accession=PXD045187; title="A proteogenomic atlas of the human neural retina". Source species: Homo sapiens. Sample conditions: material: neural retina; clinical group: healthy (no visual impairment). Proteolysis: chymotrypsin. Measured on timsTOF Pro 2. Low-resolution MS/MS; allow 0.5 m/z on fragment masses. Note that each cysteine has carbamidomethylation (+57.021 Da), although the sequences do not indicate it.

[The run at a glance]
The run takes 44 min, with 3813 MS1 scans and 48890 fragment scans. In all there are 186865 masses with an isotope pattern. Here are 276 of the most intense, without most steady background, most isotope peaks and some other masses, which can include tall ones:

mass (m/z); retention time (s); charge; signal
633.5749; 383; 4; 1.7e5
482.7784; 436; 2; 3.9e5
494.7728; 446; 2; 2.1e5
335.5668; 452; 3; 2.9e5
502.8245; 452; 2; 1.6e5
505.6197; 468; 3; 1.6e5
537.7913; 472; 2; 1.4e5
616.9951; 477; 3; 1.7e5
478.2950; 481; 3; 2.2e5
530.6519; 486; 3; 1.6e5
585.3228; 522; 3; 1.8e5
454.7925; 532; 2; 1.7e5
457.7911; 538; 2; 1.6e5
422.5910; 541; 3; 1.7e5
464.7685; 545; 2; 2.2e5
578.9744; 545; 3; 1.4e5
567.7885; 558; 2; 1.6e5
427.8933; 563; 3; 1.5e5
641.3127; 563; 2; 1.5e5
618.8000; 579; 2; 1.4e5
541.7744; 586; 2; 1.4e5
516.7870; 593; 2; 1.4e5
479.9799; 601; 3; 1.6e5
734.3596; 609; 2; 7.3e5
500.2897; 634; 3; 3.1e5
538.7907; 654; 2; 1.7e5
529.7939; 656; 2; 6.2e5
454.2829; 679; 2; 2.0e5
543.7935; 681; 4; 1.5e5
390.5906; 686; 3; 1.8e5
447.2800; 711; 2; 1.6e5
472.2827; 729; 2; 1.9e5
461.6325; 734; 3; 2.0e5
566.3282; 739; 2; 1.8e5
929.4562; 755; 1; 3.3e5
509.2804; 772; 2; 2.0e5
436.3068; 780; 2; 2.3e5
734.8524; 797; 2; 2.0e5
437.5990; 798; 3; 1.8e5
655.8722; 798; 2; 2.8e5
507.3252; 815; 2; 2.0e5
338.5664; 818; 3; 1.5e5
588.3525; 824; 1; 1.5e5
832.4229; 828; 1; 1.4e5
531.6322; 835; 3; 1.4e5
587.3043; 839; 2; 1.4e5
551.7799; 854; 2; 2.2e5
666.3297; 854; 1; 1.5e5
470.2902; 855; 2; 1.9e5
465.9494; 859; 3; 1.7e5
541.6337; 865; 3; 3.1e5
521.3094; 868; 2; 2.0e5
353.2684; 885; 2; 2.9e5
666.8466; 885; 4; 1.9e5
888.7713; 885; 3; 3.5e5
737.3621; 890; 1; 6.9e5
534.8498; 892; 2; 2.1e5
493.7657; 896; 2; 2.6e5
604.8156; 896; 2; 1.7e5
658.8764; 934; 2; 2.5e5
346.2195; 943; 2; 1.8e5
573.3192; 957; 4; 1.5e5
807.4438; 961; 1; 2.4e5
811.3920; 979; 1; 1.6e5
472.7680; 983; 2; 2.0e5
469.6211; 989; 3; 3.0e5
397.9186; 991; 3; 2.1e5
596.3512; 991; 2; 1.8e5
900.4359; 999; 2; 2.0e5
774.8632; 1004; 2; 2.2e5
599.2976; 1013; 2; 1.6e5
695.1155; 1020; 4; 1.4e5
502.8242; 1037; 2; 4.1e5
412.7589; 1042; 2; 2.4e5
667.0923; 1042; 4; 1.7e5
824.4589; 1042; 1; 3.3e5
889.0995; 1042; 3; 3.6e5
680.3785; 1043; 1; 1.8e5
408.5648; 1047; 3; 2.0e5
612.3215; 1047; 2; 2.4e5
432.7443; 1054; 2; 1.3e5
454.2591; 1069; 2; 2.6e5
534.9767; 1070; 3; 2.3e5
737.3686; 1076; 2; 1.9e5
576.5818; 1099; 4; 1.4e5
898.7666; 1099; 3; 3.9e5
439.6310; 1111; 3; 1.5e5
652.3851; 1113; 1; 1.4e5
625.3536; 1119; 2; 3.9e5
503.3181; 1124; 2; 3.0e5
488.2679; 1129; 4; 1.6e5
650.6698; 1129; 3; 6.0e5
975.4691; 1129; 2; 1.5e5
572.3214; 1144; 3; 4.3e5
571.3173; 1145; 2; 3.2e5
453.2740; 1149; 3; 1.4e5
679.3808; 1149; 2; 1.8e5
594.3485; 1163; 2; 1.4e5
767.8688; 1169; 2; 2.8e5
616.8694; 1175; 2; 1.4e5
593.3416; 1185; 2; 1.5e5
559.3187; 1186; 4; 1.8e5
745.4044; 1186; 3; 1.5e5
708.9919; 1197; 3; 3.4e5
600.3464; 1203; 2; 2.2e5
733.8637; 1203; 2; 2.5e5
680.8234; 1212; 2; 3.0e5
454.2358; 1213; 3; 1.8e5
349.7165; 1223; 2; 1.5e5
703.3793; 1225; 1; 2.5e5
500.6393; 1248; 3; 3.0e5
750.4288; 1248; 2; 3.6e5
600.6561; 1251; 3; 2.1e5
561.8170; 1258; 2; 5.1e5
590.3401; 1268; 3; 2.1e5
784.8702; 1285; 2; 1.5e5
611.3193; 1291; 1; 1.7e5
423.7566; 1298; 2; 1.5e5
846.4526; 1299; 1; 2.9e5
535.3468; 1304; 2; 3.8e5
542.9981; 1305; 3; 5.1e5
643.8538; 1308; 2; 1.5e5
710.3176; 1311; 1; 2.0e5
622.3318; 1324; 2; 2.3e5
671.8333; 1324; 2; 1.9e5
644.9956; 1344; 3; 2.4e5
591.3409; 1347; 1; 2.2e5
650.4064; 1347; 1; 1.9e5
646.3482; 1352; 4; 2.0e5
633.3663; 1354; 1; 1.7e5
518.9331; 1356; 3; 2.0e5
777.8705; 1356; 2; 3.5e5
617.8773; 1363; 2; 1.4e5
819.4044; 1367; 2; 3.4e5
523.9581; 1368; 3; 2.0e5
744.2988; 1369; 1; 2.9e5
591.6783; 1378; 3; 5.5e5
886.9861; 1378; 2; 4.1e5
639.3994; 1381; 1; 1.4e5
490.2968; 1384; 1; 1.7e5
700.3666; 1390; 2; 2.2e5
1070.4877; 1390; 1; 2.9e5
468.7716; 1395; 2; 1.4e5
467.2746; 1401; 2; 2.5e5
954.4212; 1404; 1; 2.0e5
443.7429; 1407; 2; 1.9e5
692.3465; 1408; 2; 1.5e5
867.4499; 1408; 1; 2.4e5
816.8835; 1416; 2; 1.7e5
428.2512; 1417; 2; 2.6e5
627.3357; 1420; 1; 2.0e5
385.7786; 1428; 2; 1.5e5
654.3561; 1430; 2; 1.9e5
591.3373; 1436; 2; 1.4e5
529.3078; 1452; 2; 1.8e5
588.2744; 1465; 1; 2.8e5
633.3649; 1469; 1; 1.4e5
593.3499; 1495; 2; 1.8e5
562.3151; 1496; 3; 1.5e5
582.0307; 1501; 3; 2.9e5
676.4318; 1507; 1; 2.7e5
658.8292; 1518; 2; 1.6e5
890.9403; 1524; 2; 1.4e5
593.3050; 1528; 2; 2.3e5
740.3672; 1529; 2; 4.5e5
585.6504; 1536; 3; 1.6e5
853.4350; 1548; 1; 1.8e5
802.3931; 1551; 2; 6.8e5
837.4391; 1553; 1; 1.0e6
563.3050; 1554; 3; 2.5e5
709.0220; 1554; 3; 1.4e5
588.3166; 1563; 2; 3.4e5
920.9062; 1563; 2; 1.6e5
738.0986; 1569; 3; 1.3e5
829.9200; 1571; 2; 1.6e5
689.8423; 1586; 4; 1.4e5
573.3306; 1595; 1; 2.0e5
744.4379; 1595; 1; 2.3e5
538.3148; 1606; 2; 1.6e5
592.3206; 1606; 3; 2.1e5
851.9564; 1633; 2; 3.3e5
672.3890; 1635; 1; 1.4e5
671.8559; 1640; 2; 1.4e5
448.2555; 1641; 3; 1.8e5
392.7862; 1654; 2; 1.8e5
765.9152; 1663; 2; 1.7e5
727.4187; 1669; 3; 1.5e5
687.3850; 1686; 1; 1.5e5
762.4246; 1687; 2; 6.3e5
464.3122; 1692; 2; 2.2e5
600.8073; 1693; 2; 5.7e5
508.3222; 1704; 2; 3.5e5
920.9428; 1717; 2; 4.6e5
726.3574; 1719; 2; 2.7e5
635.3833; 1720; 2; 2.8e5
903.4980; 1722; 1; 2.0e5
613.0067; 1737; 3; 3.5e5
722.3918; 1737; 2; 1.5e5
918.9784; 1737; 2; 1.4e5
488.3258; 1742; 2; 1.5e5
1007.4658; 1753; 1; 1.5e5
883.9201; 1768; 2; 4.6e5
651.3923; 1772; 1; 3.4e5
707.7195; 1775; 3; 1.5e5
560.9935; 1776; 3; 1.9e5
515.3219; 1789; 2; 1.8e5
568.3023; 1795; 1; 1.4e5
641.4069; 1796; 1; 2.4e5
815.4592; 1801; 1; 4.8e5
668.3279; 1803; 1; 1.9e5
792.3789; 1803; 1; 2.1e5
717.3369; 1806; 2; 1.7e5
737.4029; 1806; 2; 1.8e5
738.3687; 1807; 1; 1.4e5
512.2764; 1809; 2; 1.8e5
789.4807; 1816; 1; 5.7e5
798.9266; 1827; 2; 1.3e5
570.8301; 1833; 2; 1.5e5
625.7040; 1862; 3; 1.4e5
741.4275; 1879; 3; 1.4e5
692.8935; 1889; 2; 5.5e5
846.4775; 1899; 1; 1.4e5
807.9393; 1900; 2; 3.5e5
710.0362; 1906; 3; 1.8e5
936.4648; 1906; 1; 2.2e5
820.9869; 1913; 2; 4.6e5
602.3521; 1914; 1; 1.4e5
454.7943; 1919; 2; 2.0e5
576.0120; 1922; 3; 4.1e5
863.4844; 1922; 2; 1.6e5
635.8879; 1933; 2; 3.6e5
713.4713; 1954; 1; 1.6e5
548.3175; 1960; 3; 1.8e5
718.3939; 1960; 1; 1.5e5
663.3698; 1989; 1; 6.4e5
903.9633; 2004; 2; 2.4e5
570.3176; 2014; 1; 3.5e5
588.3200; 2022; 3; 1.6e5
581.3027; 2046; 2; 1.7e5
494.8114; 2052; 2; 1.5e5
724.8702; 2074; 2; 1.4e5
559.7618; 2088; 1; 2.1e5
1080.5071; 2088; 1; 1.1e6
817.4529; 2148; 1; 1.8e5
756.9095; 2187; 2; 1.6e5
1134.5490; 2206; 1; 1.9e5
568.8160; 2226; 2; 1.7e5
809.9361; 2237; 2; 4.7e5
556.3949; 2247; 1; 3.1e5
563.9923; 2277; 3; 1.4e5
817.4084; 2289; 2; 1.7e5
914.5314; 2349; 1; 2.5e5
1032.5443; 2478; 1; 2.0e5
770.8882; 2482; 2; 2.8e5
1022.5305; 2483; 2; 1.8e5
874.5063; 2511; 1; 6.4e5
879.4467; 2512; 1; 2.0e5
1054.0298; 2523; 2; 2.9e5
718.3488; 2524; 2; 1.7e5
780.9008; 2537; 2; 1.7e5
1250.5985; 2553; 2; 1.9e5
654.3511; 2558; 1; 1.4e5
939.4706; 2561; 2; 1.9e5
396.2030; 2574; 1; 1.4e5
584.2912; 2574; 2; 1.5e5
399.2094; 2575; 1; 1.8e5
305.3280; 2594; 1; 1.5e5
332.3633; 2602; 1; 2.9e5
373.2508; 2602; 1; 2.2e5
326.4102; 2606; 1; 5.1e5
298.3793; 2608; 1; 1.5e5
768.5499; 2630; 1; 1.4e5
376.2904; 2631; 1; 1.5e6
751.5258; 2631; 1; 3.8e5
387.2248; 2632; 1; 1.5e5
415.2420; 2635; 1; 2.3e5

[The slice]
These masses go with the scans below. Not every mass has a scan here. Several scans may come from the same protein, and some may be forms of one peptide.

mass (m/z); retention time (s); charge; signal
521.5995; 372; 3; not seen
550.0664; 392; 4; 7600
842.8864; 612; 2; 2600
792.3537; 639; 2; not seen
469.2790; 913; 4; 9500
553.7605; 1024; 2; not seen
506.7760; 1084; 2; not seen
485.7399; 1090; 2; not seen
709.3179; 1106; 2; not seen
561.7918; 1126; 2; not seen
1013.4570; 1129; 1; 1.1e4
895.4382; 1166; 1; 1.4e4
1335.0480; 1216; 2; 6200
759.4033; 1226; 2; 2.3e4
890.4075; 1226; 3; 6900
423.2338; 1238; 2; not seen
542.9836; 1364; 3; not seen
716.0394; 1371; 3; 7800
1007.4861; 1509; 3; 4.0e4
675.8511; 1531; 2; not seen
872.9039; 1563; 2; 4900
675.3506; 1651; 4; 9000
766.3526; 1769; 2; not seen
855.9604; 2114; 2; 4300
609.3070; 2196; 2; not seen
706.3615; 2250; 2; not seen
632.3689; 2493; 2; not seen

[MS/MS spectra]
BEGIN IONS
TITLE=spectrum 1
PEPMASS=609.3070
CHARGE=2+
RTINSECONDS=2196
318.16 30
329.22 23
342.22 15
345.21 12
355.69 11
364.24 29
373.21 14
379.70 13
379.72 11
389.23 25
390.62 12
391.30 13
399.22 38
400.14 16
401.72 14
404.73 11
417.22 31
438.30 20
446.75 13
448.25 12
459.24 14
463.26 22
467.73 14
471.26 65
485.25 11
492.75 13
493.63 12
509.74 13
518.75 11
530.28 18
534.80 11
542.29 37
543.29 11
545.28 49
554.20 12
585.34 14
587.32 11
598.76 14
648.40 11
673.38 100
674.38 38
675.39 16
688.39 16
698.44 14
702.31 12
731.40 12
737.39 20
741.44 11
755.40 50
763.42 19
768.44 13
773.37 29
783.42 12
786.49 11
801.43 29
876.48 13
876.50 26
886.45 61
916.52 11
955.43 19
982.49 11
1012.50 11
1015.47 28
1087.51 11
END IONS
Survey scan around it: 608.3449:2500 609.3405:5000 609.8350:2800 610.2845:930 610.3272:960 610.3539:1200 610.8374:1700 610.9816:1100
Annotated peaks:
mz,ion
318.16,b3
389.23,a4
399.22,b4-18
417.22,b4
463.26,y4
545.28,b5
673.38,y6
674.38,y6 13C
737.39,b7-18
755.40,b7
783.42,y7-18
801.43,y7
886.45,b8
1015.47,b9
Proposed sequence: SETVQPIMEAL, 99%
Protein: COP9 signalosome complex subunit 8 (COPS8, Q99627)

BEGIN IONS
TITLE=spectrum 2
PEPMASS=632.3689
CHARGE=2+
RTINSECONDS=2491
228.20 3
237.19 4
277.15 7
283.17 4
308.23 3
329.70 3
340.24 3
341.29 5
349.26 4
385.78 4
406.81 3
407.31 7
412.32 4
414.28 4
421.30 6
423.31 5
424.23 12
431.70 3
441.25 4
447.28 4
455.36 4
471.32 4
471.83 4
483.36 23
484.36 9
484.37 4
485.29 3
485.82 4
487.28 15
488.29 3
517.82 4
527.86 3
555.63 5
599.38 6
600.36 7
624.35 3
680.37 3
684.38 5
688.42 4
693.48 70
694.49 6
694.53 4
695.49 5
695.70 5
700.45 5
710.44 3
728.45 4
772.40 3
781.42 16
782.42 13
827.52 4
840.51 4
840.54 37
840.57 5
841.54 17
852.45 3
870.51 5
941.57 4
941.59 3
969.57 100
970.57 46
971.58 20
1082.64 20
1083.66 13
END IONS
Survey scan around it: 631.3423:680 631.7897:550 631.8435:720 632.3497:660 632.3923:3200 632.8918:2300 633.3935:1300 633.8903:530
Annotated peaks:
mz,ion
277.15,y2-18
341.29,b3
412.32,b4
424.23,y3
455.36,a5
483.36,b5
484.36,b5 13C
684.38,y5
693.48,b7
694.49,b7 13C
781.42,y6
840.54,b8
852.45,y7
941.57,a9
969.57,b9
970.57,b9 13C
1082.64,b10
1083.66,b10 13C
Proposed sequence: KLVAAPLFELY, 99%
Protein: Cleavage and polyadenylation specificity factor subunit 5 (NUDT21, O43809)

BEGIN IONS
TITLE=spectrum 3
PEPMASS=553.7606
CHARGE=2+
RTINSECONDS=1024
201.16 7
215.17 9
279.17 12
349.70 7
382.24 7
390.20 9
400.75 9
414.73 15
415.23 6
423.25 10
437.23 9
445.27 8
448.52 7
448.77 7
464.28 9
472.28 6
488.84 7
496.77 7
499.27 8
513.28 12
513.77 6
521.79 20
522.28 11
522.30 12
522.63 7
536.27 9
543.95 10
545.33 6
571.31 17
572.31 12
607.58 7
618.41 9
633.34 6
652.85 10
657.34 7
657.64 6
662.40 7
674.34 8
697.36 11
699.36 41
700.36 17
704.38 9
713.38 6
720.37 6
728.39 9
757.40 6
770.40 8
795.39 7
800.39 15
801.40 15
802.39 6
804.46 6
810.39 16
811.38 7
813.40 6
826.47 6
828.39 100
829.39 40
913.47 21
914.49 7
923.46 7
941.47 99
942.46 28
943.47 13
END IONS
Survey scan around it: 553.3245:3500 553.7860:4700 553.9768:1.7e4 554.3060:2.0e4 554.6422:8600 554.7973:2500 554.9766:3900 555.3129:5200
Annotated peaks: none
Proposed sequence: no peptide assigned

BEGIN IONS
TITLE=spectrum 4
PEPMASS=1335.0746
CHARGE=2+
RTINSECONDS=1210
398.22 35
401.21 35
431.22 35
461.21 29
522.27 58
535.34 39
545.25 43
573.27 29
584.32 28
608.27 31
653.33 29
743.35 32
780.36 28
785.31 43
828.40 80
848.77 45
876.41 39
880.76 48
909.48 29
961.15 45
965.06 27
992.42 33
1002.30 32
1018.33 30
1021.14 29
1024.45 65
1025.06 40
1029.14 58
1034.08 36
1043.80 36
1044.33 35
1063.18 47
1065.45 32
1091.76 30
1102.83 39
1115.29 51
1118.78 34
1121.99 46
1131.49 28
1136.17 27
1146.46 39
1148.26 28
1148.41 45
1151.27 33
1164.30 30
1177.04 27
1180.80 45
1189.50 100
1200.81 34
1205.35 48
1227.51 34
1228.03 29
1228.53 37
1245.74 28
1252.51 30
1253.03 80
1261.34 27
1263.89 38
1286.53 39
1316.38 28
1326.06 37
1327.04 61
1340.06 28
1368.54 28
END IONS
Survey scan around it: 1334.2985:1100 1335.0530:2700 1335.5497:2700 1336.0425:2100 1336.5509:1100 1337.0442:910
Annotated peaks:
mz,ion
401.21,b4
522.27,y4
828.40,b8
1024.45,y9
1227.51,y22(2+)
1252.51,b23(2+)
1326.06,parent-18(2+)
1368.54,y12
Proposed sequence: SQNAGQKNQSEEQSEASSEQLDQF, 90%
Protein: Soluble lamin-associated protein of 75 kDa (FAM169A, Q9Y6X4)

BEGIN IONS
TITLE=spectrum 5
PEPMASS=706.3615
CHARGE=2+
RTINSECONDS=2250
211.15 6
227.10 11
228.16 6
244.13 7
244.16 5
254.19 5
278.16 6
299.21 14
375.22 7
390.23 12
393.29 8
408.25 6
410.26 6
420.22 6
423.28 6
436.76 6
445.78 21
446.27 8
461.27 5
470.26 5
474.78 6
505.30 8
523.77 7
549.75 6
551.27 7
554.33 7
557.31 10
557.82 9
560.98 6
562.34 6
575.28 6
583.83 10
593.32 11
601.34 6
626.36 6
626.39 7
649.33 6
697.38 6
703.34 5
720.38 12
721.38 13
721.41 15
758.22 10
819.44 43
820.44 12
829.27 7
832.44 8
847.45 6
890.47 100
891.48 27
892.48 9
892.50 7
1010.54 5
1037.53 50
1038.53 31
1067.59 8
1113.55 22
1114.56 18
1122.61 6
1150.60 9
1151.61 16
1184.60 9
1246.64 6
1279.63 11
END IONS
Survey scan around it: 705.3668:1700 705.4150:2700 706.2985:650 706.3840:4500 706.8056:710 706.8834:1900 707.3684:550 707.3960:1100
Annotated peaks:
mz,ion
211.15,b2-17
228.16,b2
244.13,y2-18
375.22,y3
445.78,b8(2+)
505.30,y4-17
557.31,b5
575.28,y5-18
593.32,y5
697.38,parent-18(2+)
703.34,b6-17
720.38,b6
819.44,b7
820.44,b7 13C
890.47,b8
891.48,b8 13C
1037.53,b9
1038.53,b9 13C
1122.61,a10
1150.60,b10
1184.60,y10
1279.63,b11
Proposed sequence: ARLTDYVAFLEN, 99%
Protein: COP9 signalosome complex subunit 8 (COPS8, Q99627)

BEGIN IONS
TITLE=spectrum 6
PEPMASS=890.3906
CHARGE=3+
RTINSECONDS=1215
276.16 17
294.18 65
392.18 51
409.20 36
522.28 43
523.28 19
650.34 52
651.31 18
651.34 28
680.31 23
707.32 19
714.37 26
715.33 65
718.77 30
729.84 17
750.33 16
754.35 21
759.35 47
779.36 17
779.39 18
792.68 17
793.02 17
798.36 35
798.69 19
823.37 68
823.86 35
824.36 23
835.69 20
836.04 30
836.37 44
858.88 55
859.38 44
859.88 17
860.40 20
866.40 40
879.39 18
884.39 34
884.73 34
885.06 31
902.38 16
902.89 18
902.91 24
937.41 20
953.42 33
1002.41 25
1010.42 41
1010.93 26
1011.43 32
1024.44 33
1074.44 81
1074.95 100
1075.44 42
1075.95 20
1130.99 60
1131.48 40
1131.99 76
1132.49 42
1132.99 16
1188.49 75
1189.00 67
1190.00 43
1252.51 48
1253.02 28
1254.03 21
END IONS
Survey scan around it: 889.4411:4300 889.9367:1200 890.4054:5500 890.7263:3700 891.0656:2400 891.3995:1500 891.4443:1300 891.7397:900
Same neutral mass as scan 4, at another charge and at about the same time. The peaks in common include that scan's b23(2+), y4 and y9.
Annotated peaks:
mz,ion
276.16,y2-18
294.18,y2
409.20,y3
522.28,y4
523.28,y4 13C
650.34,y5
714.37,b7
715.33,b13(2+)
779.39,y6
823.37,b15(2+)
858.88,b16(2+)
866.40,y7
884.73,parent-18(3+)
902.89,b17(2+)
953.42,y8
1010.42,b19(2+)
1024.44,y9
1074.95,b20(2+)
1130.99,b21(2+)
1188.49,b22(2+)
1252.51,b23(2+)
Proposed sequence: SQNAGQKNQSEEQSEASSEQLDQF, 99%
Protein: Soluble lamin-associated protein of 75 kDa (FAM169A, Q9Y6X4)

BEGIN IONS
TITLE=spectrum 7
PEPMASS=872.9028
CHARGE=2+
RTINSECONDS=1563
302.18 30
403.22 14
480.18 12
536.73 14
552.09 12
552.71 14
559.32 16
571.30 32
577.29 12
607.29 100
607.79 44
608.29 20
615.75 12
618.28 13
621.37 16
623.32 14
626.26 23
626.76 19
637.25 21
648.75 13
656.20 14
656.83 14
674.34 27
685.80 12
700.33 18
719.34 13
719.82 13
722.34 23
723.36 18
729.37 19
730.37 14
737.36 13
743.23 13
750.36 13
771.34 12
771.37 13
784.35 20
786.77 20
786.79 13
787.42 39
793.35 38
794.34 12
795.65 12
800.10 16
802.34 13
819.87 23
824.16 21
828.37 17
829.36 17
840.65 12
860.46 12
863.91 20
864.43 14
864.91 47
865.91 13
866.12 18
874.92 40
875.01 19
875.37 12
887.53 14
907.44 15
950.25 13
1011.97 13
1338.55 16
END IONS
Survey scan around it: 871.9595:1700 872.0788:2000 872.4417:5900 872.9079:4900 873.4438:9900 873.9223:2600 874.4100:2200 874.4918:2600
Annotated peaks:
mz,ion
302.18,y2
403.22,y3
559.32,y4
571.30,b5
674.34,y5
700.33,b6
787.42,y6
829.36,b7
863.91,parent-18(2+)
Proposed sequence: (pyro)-QTKTEEEEIDRTPW, 99%
Protein: Splicing factor 3B subunit 2 (SF3B2, Q13435)

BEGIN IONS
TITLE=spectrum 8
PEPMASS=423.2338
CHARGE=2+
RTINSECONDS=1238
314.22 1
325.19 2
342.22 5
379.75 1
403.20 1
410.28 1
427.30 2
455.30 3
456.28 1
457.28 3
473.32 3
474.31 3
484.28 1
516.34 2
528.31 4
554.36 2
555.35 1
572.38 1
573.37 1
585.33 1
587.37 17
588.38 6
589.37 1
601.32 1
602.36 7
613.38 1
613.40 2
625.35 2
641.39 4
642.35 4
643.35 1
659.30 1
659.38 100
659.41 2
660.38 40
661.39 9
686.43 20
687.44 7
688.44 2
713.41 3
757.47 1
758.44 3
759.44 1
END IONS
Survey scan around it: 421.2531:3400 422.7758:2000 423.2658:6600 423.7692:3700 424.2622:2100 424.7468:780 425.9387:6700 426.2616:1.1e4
Annotated peaks:
mz,ion
457.28,y3-17
474.31,y3
528.31,b5
602.36,y4
641.39,b6
642.35,y5-17
643.35,y5-17 13C
659.38,y5
758.44,y6
759.44,y6 13C
Proposed sequence: SVGQRIW, 60%; alternatively QGSVRLW, 35%
Protein: COP9 signalosome complex subunit 8 (COPS8, Q99627), if the peptide is right

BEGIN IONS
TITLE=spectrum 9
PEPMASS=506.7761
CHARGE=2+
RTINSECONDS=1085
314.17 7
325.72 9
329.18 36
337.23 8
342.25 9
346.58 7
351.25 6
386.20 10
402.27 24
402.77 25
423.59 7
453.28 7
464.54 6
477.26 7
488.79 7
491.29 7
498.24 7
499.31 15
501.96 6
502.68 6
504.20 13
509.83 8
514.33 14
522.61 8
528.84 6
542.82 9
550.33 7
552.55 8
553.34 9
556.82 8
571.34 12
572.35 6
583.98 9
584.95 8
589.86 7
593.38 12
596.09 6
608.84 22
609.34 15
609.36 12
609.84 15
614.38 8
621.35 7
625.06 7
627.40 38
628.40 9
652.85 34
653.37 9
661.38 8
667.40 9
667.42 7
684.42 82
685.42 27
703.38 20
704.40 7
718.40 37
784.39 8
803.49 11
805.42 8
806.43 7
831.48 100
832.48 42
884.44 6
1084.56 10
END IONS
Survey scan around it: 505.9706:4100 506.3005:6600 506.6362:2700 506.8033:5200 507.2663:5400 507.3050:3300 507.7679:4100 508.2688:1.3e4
Annotated peaks:
mz,ion
314.17,b3
329.18,y2
386.20,y3
499.31,y4
514.33,b5
609.34,b6-18
627.40,b6
628.40,b6 13C
667.40,b7-17
684.42,b7
685.42,b7 13C
803.49,a8
831.48,b8
832.48,b8 13C
884.44,y8
Proposed sequence: KKGEAIGFY, 99%
Protein: Soluble lamin-associated protein of 75 kDa (FAM169A, Q9Y6X4)

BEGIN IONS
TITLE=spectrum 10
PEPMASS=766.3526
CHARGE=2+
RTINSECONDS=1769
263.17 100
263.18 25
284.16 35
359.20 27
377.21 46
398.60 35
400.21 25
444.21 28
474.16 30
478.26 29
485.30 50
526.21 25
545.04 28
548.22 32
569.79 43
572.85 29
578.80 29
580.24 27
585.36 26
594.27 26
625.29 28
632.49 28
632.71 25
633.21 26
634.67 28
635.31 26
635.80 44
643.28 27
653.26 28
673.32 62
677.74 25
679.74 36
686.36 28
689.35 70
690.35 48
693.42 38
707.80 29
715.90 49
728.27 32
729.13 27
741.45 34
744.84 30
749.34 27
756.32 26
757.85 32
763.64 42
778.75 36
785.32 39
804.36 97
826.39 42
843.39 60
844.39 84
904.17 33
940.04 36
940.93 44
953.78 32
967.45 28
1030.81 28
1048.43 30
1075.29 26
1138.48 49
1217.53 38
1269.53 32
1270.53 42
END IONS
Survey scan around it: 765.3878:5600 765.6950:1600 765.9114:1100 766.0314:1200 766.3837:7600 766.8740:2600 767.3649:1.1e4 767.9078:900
Annotated peaks:
mz,ion
263.17,y2
359.20,y3-18
377.21,y3
485.30,b6
689.35,y6
728.27,b8
804.36,y7
843.39,b9
1217.53,y11
1269.53,b13
Proposed sequence: SIGGGIDQDPSQNPF, 99%
Protein: Tax1-binding protein 3 (TAX1BP3, O14907)

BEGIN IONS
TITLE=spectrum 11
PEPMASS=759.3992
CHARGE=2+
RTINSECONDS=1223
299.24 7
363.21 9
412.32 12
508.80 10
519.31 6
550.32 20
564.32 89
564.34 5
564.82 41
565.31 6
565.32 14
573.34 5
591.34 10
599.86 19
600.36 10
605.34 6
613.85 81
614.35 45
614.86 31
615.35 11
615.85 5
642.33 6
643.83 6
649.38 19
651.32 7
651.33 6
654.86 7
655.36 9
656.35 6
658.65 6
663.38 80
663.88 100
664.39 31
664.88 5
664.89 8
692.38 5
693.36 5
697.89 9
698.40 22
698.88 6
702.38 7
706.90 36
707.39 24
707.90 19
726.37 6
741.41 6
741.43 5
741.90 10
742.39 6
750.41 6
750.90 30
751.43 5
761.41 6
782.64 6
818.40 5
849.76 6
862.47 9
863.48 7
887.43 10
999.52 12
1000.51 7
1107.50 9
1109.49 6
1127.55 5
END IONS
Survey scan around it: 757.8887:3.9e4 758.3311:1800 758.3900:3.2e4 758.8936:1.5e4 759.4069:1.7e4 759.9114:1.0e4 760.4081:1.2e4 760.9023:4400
Annotated peaks: none
Proposed sequence: no reliable match

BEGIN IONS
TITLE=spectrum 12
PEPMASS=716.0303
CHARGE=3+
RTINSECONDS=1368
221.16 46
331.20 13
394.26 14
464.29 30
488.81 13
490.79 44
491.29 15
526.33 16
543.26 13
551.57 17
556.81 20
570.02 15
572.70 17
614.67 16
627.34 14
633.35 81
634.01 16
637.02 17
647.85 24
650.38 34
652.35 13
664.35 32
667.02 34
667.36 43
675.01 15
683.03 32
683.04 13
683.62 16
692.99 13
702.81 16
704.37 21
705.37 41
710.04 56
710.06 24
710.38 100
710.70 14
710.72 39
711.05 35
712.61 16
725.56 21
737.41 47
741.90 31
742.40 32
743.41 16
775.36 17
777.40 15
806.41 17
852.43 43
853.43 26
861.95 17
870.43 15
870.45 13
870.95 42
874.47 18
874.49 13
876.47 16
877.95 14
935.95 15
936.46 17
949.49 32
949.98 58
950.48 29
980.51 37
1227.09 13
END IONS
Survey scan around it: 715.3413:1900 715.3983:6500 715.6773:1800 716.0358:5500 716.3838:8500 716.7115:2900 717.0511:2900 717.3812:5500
Annotated peaks:
mz,ion
221.16,a2
464.29,y4
490.79,y9(2+)
614.67,y16(3+)
633.35,y17(3+) or y6-17
637.02,y11(2+)
647.85,b11(2+)
650.38,y6
664.35,b6
705.37,b12(2+)
710.38,parent-18(3+)
737.41,y7
741.90,y13(2+)
806.41,y14(2+)
852.43,y8
853.43,y8 13C
870.95,y15(2+)
874.47,b8
949.98,y17(2+)
980.51,y9
Proposed sequence: TFGTKEPLYEKDSSVAARF, 99%
Protein: Cleavage and polyadenylation specificity factor subunit 5 (NUDT21, O43809)

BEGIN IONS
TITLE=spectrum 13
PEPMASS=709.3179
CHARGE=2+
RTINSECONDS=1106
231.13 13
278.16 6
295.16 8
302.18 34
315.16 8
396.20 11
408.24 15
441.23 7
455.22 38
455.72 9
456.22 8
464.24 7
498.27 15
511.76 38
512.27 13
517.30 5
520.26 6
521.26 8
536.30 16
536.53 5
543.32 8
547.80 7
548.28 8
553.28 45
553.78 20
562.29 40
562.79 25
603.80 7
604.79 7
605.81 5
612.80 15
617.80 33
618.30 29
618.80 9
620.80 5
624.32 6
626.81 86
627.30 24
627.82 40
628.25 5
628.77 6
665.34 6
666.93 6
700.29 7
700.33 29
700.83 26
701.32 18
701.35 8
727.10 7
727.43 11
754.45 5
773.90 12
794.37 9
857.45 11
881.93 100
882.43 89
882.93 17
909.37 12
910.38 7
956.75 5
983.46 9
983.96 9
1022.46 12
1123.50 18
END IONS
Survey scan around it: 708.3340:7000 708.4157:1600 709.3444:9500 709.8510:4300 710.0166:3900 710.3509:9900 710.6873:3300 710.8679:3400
Annotated peaks:
mz,ion
278.16,y2-17
295.16,y2
396.20,y3
408.24,b3
455.22,b7(2+)
511.76,b8(2+)
536.30,b4
562.29,b9(2+)
624.32,y5
626.81,b10(2+)
665.34,b5
700.33,parent-18(2+)
794.37,b6
882.43,y7
909.37,b7
910.38,b7 13C
1022.46,b8
1123.50,b9
Proposed sequence: RNHQEEDLTEF, 99%
Protein: Protein canopy homolog 3 (CNPY3, Q9BT09)

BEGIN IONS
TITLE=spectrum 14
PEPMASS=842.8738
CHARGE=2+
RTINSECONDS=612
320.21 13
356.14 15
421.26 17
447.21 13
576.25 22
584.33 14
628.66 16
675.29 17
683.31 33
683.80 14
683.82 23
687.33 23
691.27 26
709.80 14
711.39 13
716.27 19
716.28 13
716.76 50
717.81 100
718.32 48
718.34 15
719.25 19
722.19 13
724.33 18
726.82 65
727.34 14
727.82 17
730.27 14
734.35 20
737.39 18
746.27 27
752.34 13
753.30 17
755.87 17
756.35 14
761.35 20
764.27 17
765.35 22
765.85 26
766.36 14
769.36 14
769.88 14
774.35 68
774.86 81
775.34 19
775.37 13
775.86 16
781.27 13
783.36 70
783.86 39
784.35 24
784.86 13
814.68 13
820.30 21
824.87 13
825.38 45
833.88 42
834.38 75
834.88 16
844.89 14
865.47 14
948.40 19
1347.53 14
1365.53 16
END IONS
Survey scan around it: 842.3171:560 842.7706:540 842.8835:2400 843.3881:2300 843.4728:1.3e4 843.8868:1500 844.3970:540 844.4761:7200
Annotated peaks:
mz,ion
320.21,y3
421.26,y4
447.21,b5
576.25,b6
683.31,b13(2+)
691.27,b7
726.82,b14(2+)
737.39,y7
755.87,y14(2+)
783.36,b15(2+)
820.30,b8
833.88,parent-18(2+)
865.47,y8
948.40,b9
1347.53,b13-18
1365.53,b13
Proposed sequence: SSSQGEDEKTSQTSLT, 99%
Protein: Soluble lamin-associated protein of 75 kDa (FAM169A, Q9Y6X4)

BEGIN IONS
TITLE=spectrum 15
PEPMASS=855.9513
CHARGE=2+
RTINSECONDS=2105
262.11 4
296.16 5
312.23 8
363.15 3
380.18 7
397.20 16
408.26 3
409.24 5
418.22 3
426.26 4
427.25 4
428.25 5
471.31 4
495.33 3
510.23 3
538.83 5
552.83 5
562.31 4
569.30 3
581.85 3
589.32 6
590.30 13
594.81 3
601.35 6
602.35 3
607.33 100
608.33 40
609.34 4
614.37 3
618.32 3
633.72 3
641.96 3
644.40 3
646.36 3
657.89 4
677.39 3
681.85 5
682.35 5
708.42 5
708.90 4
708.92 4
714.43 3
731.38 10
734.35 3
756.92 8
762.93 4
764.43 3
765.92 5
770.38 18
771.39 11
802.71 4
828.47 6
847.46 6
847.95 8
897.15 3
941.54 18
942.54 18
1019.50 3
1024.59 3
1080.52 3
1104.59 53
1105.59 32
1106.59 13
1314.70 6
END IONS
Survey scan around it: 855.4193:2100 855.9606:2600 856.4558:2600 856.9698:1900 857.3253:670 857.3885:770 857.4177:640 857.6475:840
Annotated peaks:
mz,ion
296.16,y2
380.18,y3-17
397.20,y3
510.23,y4
589.32,y5-18
590.30,y5-17
601.35,b5
602.35,b5 13C
607.33,y5
608.33,y5 13C
714.43,b6
770.38,y6
771.39,y6 13C
828.47,b7
941.54,b8
1104.59,b9
1105.59,b9 13C
1314.70,b11
Proposed sequence: TLERTINLYPLTNY, 99%
Protein: Cleavage and polyadenylation specificity factor subunit 5 (NUDT21, O43809)

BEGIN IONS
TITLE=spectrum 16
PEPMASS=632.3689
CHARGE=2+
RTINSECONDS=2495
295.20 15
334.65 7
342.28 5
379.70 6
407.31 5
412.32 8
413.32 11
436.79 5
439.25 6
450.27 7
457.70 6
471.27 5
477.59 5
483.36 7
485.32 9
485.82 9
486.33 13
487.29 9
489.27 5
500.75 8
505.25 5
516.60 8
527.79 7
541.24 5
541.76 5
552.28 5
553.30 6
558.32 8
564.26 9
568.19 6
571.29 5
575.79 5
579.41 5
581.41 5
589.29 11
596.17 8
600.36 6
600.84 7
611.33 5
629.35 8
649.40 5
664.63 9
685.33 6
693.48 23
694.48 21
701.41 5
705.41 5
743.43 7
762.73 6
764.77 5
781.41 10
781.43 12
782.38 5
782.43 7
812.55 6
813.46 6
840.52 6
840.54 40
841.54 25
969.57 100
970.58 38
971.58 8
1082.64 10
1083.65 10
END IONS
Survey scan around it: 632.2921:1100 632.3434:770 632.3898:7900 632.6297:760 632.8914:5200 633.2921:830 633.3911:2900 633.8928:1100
Same precursor as scan 2 and at about the same time. The peaks in common include scan 2's b4, b5, b7, b8, b9, b10 and y6.
Annotated peaks:
mz,ion
295.20,y2
412.32,b4
483.36,b5
485.32,b9(2+)
553.30,y4-18
571.29,y4
693.48,b7
781.43,y6
782.38,y6 13C
812.55,a8
840.54,b8
841.54,b8 13C
969.57,b9
970.58,b9 13C
1082.64,b10
Proposed sequence: KLVAAPLFELY, 99%
Protein: Cleavage and polyadenylation specificity factor subunit 5 (NUDT21, O43809)

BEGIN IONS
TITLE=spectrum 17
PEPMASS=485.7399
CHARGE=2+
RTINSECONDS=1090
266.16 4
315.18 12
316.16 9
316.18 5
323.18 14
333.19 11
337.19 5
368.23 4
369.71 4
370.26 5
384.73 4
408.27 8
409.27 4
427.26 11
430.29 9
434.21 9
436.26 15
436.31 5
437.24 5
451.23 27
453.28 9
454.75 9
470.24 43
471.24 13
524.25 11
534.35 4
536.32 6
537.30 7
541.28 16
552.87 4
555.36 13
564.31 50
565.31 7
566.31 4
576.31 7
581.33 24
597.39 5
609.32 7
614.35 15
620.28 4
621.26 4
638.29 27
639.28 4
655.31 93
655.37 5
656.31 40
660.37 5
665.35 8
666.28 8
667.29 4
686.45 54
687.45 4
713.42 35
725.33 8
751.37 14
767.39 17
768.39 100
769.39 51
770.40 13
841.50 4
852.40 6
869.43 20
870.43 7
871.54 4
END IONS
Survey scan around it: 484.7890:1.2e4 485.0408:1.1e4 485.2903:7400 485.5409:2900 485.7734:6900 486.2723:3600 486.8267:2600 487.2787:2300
Annotated peaks:
mz,ion
315.18,y2-18
333.19,y2
384.73,y6(2+)
430.29,b4
453.28,y3-17
470.24,y3
471.24,y3 13C
524.25,y4-17
541.28,y4
620.28,b6-18
621.26,b6-17
638.29,b6 or y5-17
655.31,y5
751.37,y6-17
768.39,y6
769.39,y6 13C
852.40,y7-17
869.43,y7
870.43,y7 13C
Proposed sequence: TTINAHQW, 99%
Protein: COP9 signalosome complex subunit 8 (COPS8, Q99627)

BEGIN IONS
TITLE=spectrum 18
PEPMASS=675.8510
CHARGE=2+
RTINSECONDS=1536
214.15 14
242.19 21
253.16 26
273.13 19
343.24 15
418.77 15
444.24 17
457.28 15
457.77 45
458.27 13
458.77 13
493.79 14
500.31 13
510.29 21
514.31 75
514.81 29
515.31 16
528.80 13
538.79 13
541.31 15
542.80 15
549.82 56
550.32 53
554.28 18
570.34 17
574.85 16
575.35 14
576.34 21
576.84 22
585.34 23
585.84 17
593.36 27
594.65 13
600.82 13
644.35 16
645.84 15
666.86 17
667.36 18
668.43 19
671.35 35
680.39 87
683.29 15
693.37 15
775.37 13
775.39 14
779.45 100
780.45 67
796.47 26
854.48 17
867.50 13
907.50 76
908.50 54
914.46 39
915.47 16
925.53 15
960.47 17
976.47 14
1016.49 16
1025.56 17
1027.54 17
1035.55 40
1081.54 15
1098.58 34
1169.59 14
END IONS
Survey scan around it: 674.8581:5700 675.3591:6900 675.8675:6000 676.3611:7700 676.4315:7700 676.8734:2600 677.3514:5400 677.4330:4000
Annotated peaks:
mz,ion
253.16,y2
444.24,b4
457.77,b8(2+)
514.31,b9(2+)
549.82,b10(2+)
554.28,b5-18
574.85,y10(2+)
575.35,y5-18
576.34,y5-17
593.36,y5
666.86,parent-18(2+)
671.35,b6
680.39,y6
779.45,y7
907.50,y8
908.50,y8 13C
914.46,b8
915.47,b8 13C
1027.54,b9
1035.55,y9
1081.54,b10-17
1098.58,b10
1169.59,b11
Proposed sequence: SDLQQVSRIAAY, 99%
Protein: Ragulator complex protein LAMTOR1 (LAMTOR1, Q6IAA8)

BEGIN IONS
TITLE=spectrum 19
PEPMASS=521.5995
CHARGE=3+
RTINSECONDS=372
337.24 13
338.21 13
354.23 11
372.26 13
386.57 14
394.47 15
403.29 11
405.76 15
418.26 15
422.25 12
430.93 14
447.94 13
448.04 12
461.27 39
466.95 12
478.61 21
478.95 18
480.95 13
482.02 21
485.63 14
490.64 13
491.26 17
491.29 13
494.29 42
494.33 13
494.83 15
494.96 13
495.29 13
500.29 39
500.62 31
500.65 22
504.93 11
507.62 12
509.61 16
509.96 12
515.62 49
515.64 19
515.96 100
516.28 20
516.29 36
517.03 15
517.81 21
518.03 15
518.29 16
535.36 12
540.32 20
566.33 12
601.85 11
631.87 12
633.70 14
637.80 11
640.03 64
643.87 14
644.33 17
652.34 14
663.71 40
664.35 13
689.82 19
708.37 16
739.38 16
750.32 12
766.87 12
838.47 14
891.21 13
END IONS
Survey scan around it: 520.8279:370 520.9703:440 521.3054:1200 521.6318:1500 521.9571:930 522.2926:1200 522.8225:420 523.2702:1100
Annotated peaks: none
Proposed sequence: unidentified

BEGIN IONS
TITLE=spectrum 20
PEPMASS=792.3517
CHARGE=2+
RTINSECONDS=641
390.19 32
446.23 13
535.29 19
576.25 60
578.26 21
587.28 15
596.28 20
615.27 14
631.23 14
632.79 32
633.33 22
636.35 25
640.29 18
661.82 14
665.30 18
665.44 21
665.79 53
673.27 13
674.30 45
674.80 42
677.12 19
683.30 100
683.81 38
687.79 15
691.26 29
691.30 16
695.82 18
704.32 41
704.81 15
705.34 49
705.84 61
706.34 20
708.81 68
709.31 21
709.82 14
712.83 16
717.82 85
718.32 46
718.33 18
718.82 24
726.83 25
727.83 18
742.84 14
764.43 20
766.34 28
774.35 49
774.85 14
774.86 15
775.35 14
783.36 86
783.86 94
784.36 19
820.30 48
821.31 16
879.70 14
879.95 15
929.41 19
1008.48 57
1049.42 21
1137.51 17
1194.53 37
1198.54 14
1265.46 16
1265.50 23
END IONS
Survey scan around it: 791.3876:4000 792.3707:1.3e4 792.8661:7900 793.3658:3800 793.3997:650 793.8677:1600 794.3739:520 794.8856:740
Against scan 14, this peptide measures about 101.04 Da lighter. The peaks in common include scan 14's b6, b7, b8 and b13(2+). Shifted by that mass, divided by the ion's charge: that scan's y7 to 636.35 (y6 here), y8 to 764.43 (y7 here), y14(2+) to 705.34 (y13(2+) here).
Annotated peaks:
mz,ion
390.19,b4
535.29,y5
576.25,b6
632.79,b12(2+)
636.35,y6
661.82,y12(2+)
673.27,b7-18
683.30,b13(2+)
691.26,b7
705.34,y13(2+)
764.43,y7
783.36,parent-18(2+)
820.30,b8
821.31,b8 13C
1008.48,y9
1049.42,b10
1137.51,y10
1194.53,y11
Proposed sequence: SSSQGEDEKTSQTSL, 99%
Protein: Soluble lamin-associated protein of 75 kDa (FAM169A, Q9Y6X4)

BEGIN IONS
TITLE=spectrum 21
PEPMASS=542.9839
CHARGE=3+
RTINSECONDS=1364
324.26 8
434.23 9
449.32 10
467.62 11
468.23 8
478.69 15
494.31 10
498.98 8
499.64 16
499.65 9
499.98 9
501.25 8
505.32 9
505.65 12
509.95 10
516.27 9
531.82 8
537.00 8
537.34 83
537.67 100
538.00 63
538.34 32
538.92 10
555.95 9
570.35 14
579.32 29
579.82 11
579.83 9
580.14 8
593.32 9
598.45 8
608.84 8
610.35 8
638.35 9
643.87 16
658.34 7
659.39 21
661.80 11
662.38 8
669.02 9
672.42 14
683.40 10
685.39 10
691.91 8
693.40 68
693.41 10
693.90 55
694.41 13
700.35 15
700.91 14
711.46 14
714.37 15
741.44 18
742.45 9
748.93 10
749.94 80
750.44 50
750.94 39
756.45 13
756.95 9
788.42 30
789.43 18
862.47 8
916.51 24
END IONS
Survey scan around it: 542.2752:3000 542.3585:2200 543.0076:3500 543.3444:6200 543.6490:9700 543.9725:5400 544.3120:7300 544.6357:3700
Annotated peaks:
mz,ion
434.23,y3
494.31,y8(2+) or b4-18
537.34,parent-18(3+)
658.34,y5-17
700.35,y11(2+)
711.46,b6
916.51,y7
Proposed sequence: (ac)-QGRKKALQIQKTW, 30%; alternatively QGRKK(ac)ALQIQKTW, 30%; alternatively QGRK(ac)KALQIQKTW, 15%; alternatively QGRKKALQIQK(ac)TW, 5%
Protein: Sentrin-specific protease 5 (SENP5, Q96HI0), if the peptide is right

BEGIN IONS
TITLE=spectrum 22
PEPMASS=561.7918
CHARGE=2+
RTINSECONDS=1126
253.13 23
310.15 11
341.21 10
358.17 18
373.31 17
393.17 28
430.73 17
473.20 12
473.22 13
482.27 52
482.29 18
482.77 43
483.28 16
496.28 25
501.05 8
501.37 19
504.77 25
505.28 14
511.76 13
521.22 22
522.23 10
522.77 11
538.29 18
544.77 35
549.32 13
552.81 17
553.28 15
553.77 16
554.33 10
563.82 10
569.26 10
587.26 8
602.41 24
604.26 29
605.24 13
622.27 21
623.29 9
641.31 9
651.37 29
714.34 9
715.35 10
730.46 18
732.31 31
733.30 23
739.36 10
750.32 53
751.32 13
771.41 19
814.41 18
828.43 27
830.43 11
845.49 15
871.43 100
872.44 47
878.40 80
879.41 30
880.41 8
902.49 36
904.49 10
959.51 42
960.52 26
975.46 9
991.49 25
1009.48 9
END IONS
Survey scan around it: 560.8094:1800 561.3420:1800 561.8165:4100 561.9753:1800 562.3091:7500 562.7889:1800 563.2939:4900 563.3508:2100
Annotated peaks:
mz,ion
373.31,y3
393.17,b4
501.37,y4
521.22,b5
522.23,b5 13C
552.81,parent-18(2+)
602.41,y5
604.26,b6-18
622.27,b6
623.29,b6 13C
730.46,y6
732.31,b7-18
750.32,b7
751.32,b7 13C
828.43,y7-17
845.49,y7
878.40,b8
879.41,b8 13C
902.49,y8
959.51,y9
960.52,y9 13C
991.49,b9
Proposed sequence: YGGDQTQKIL, 99%
Protein: Soluble lamin-associated protein of 75 kDa (FAM169A, Q9Y6X4)

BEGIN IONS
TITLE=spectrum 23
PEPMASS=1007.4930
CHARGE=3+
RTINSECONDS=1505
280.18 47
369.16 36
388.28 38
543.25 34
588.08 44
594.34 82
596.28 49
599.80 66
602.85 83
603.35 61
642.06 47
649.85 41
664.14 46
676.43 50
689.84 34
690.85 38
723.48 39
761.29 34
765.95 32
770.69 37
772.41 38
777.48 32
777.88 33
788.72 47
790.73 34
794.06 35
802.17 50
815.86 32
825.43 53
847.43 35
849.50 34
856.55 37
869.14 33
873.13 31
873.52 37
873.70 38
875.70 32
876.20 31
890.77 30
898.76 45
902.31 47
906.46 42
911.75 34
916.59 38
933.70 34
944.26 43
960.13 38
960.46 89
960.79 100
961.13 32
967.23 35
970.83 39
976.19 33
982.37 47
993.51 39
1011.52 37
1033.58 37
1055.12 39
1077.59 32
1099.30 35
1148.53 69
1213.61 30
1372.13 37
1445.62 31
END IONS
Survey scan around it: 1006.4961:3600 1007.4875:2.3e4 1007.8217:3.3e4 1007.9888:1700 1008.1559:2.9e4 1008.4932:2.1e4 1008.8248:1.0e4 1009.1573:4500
Annotated peaks: none
Proposed sequence: none found

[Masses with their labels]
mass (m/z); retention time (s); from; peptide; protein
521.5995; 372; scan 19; unassigned; -
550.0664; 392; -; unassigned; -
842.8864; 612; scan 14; SSSQGEDEKTSQTSLT; FAM169A
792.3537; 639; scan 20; SSSQGEDEKTSQTSL; FAM169A
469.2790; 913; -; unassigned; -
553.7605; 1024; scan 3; unassigned; -
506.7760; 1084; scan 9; KKGEAIGFY; FAM169A
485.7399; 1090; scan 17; TTINAHQW; COPS8
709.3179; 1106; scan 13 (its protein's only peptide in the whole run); RNHQEEDLTEF; CNPY3 (rests on one peptide)
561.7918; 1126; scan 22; YGGDQTQKIL; FAM169A
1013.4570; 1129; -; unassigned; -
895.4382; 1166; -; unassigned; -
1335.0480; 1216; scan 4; SQNAGQKNQSEEQSEASSEQLDQF; FAM169A
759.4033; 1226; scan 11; unassigned; -
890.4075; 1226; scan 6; SQNAGQKNQSEEQSEASSEQLDQF; FAM169A
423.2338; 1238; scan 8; SVGQRIW (uncertain); COPS8, if the peptide is right
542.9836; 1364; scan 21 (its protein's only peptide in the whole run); (ac)-QGRKKALQIQKTW (only a guess); SENP5, if the peptide is right (rests on one peptide)
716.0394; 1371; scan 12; TFGTKEPLYEKDSSVAARF; NUDT21
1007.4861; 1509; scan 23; unassigned; -
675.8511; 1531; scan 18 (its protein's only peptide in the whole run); SDLQQVSRIAAY; LAMTOR1 (rests on one peptide)
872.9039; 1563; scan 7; (pyro)-QTKTEEEEIDRTPW; SF3B2
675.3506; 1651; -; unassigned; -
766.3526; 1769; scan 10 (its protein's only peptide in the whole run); SIGGGIDQDPSQNPF; TAX1BP3 (rests on one peptide)
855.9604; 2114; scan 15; TLERTINLYPLTNY; NUDT21
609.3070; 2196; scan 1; SETVQPIMEAL; COPS8
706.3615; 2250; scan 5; ARLTDYVAFLEN; COPS8
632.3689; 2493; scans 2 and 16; KLVAAPLFELY; NUDT21

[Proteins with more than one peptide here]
- Scans 1, 5 and 17: 3 peptides of COP9 signalosome complex subunit 8 (COPS8, Q99627). These scans cover residues 91-109 and 198-209 of its 209 residues. Scan 8 may belong here too.
- Scans 2, 12, 15 and 16: 3 peptides of Cleavage and polyadenylation specificity factor subunit 5 (NUDT21, O43809). These scans cover residues 32-64 and 192-202 of its 227 residues.
- Scans 4, 6, 9, 14, 20 and 22: 5 peptides of Soluble lamin-associated protein of 75 kDa (FAM169A, Q9Y6X4). These scans cover residues 58-67, 150-158, 348-363 and 602-625 of its 670 residues.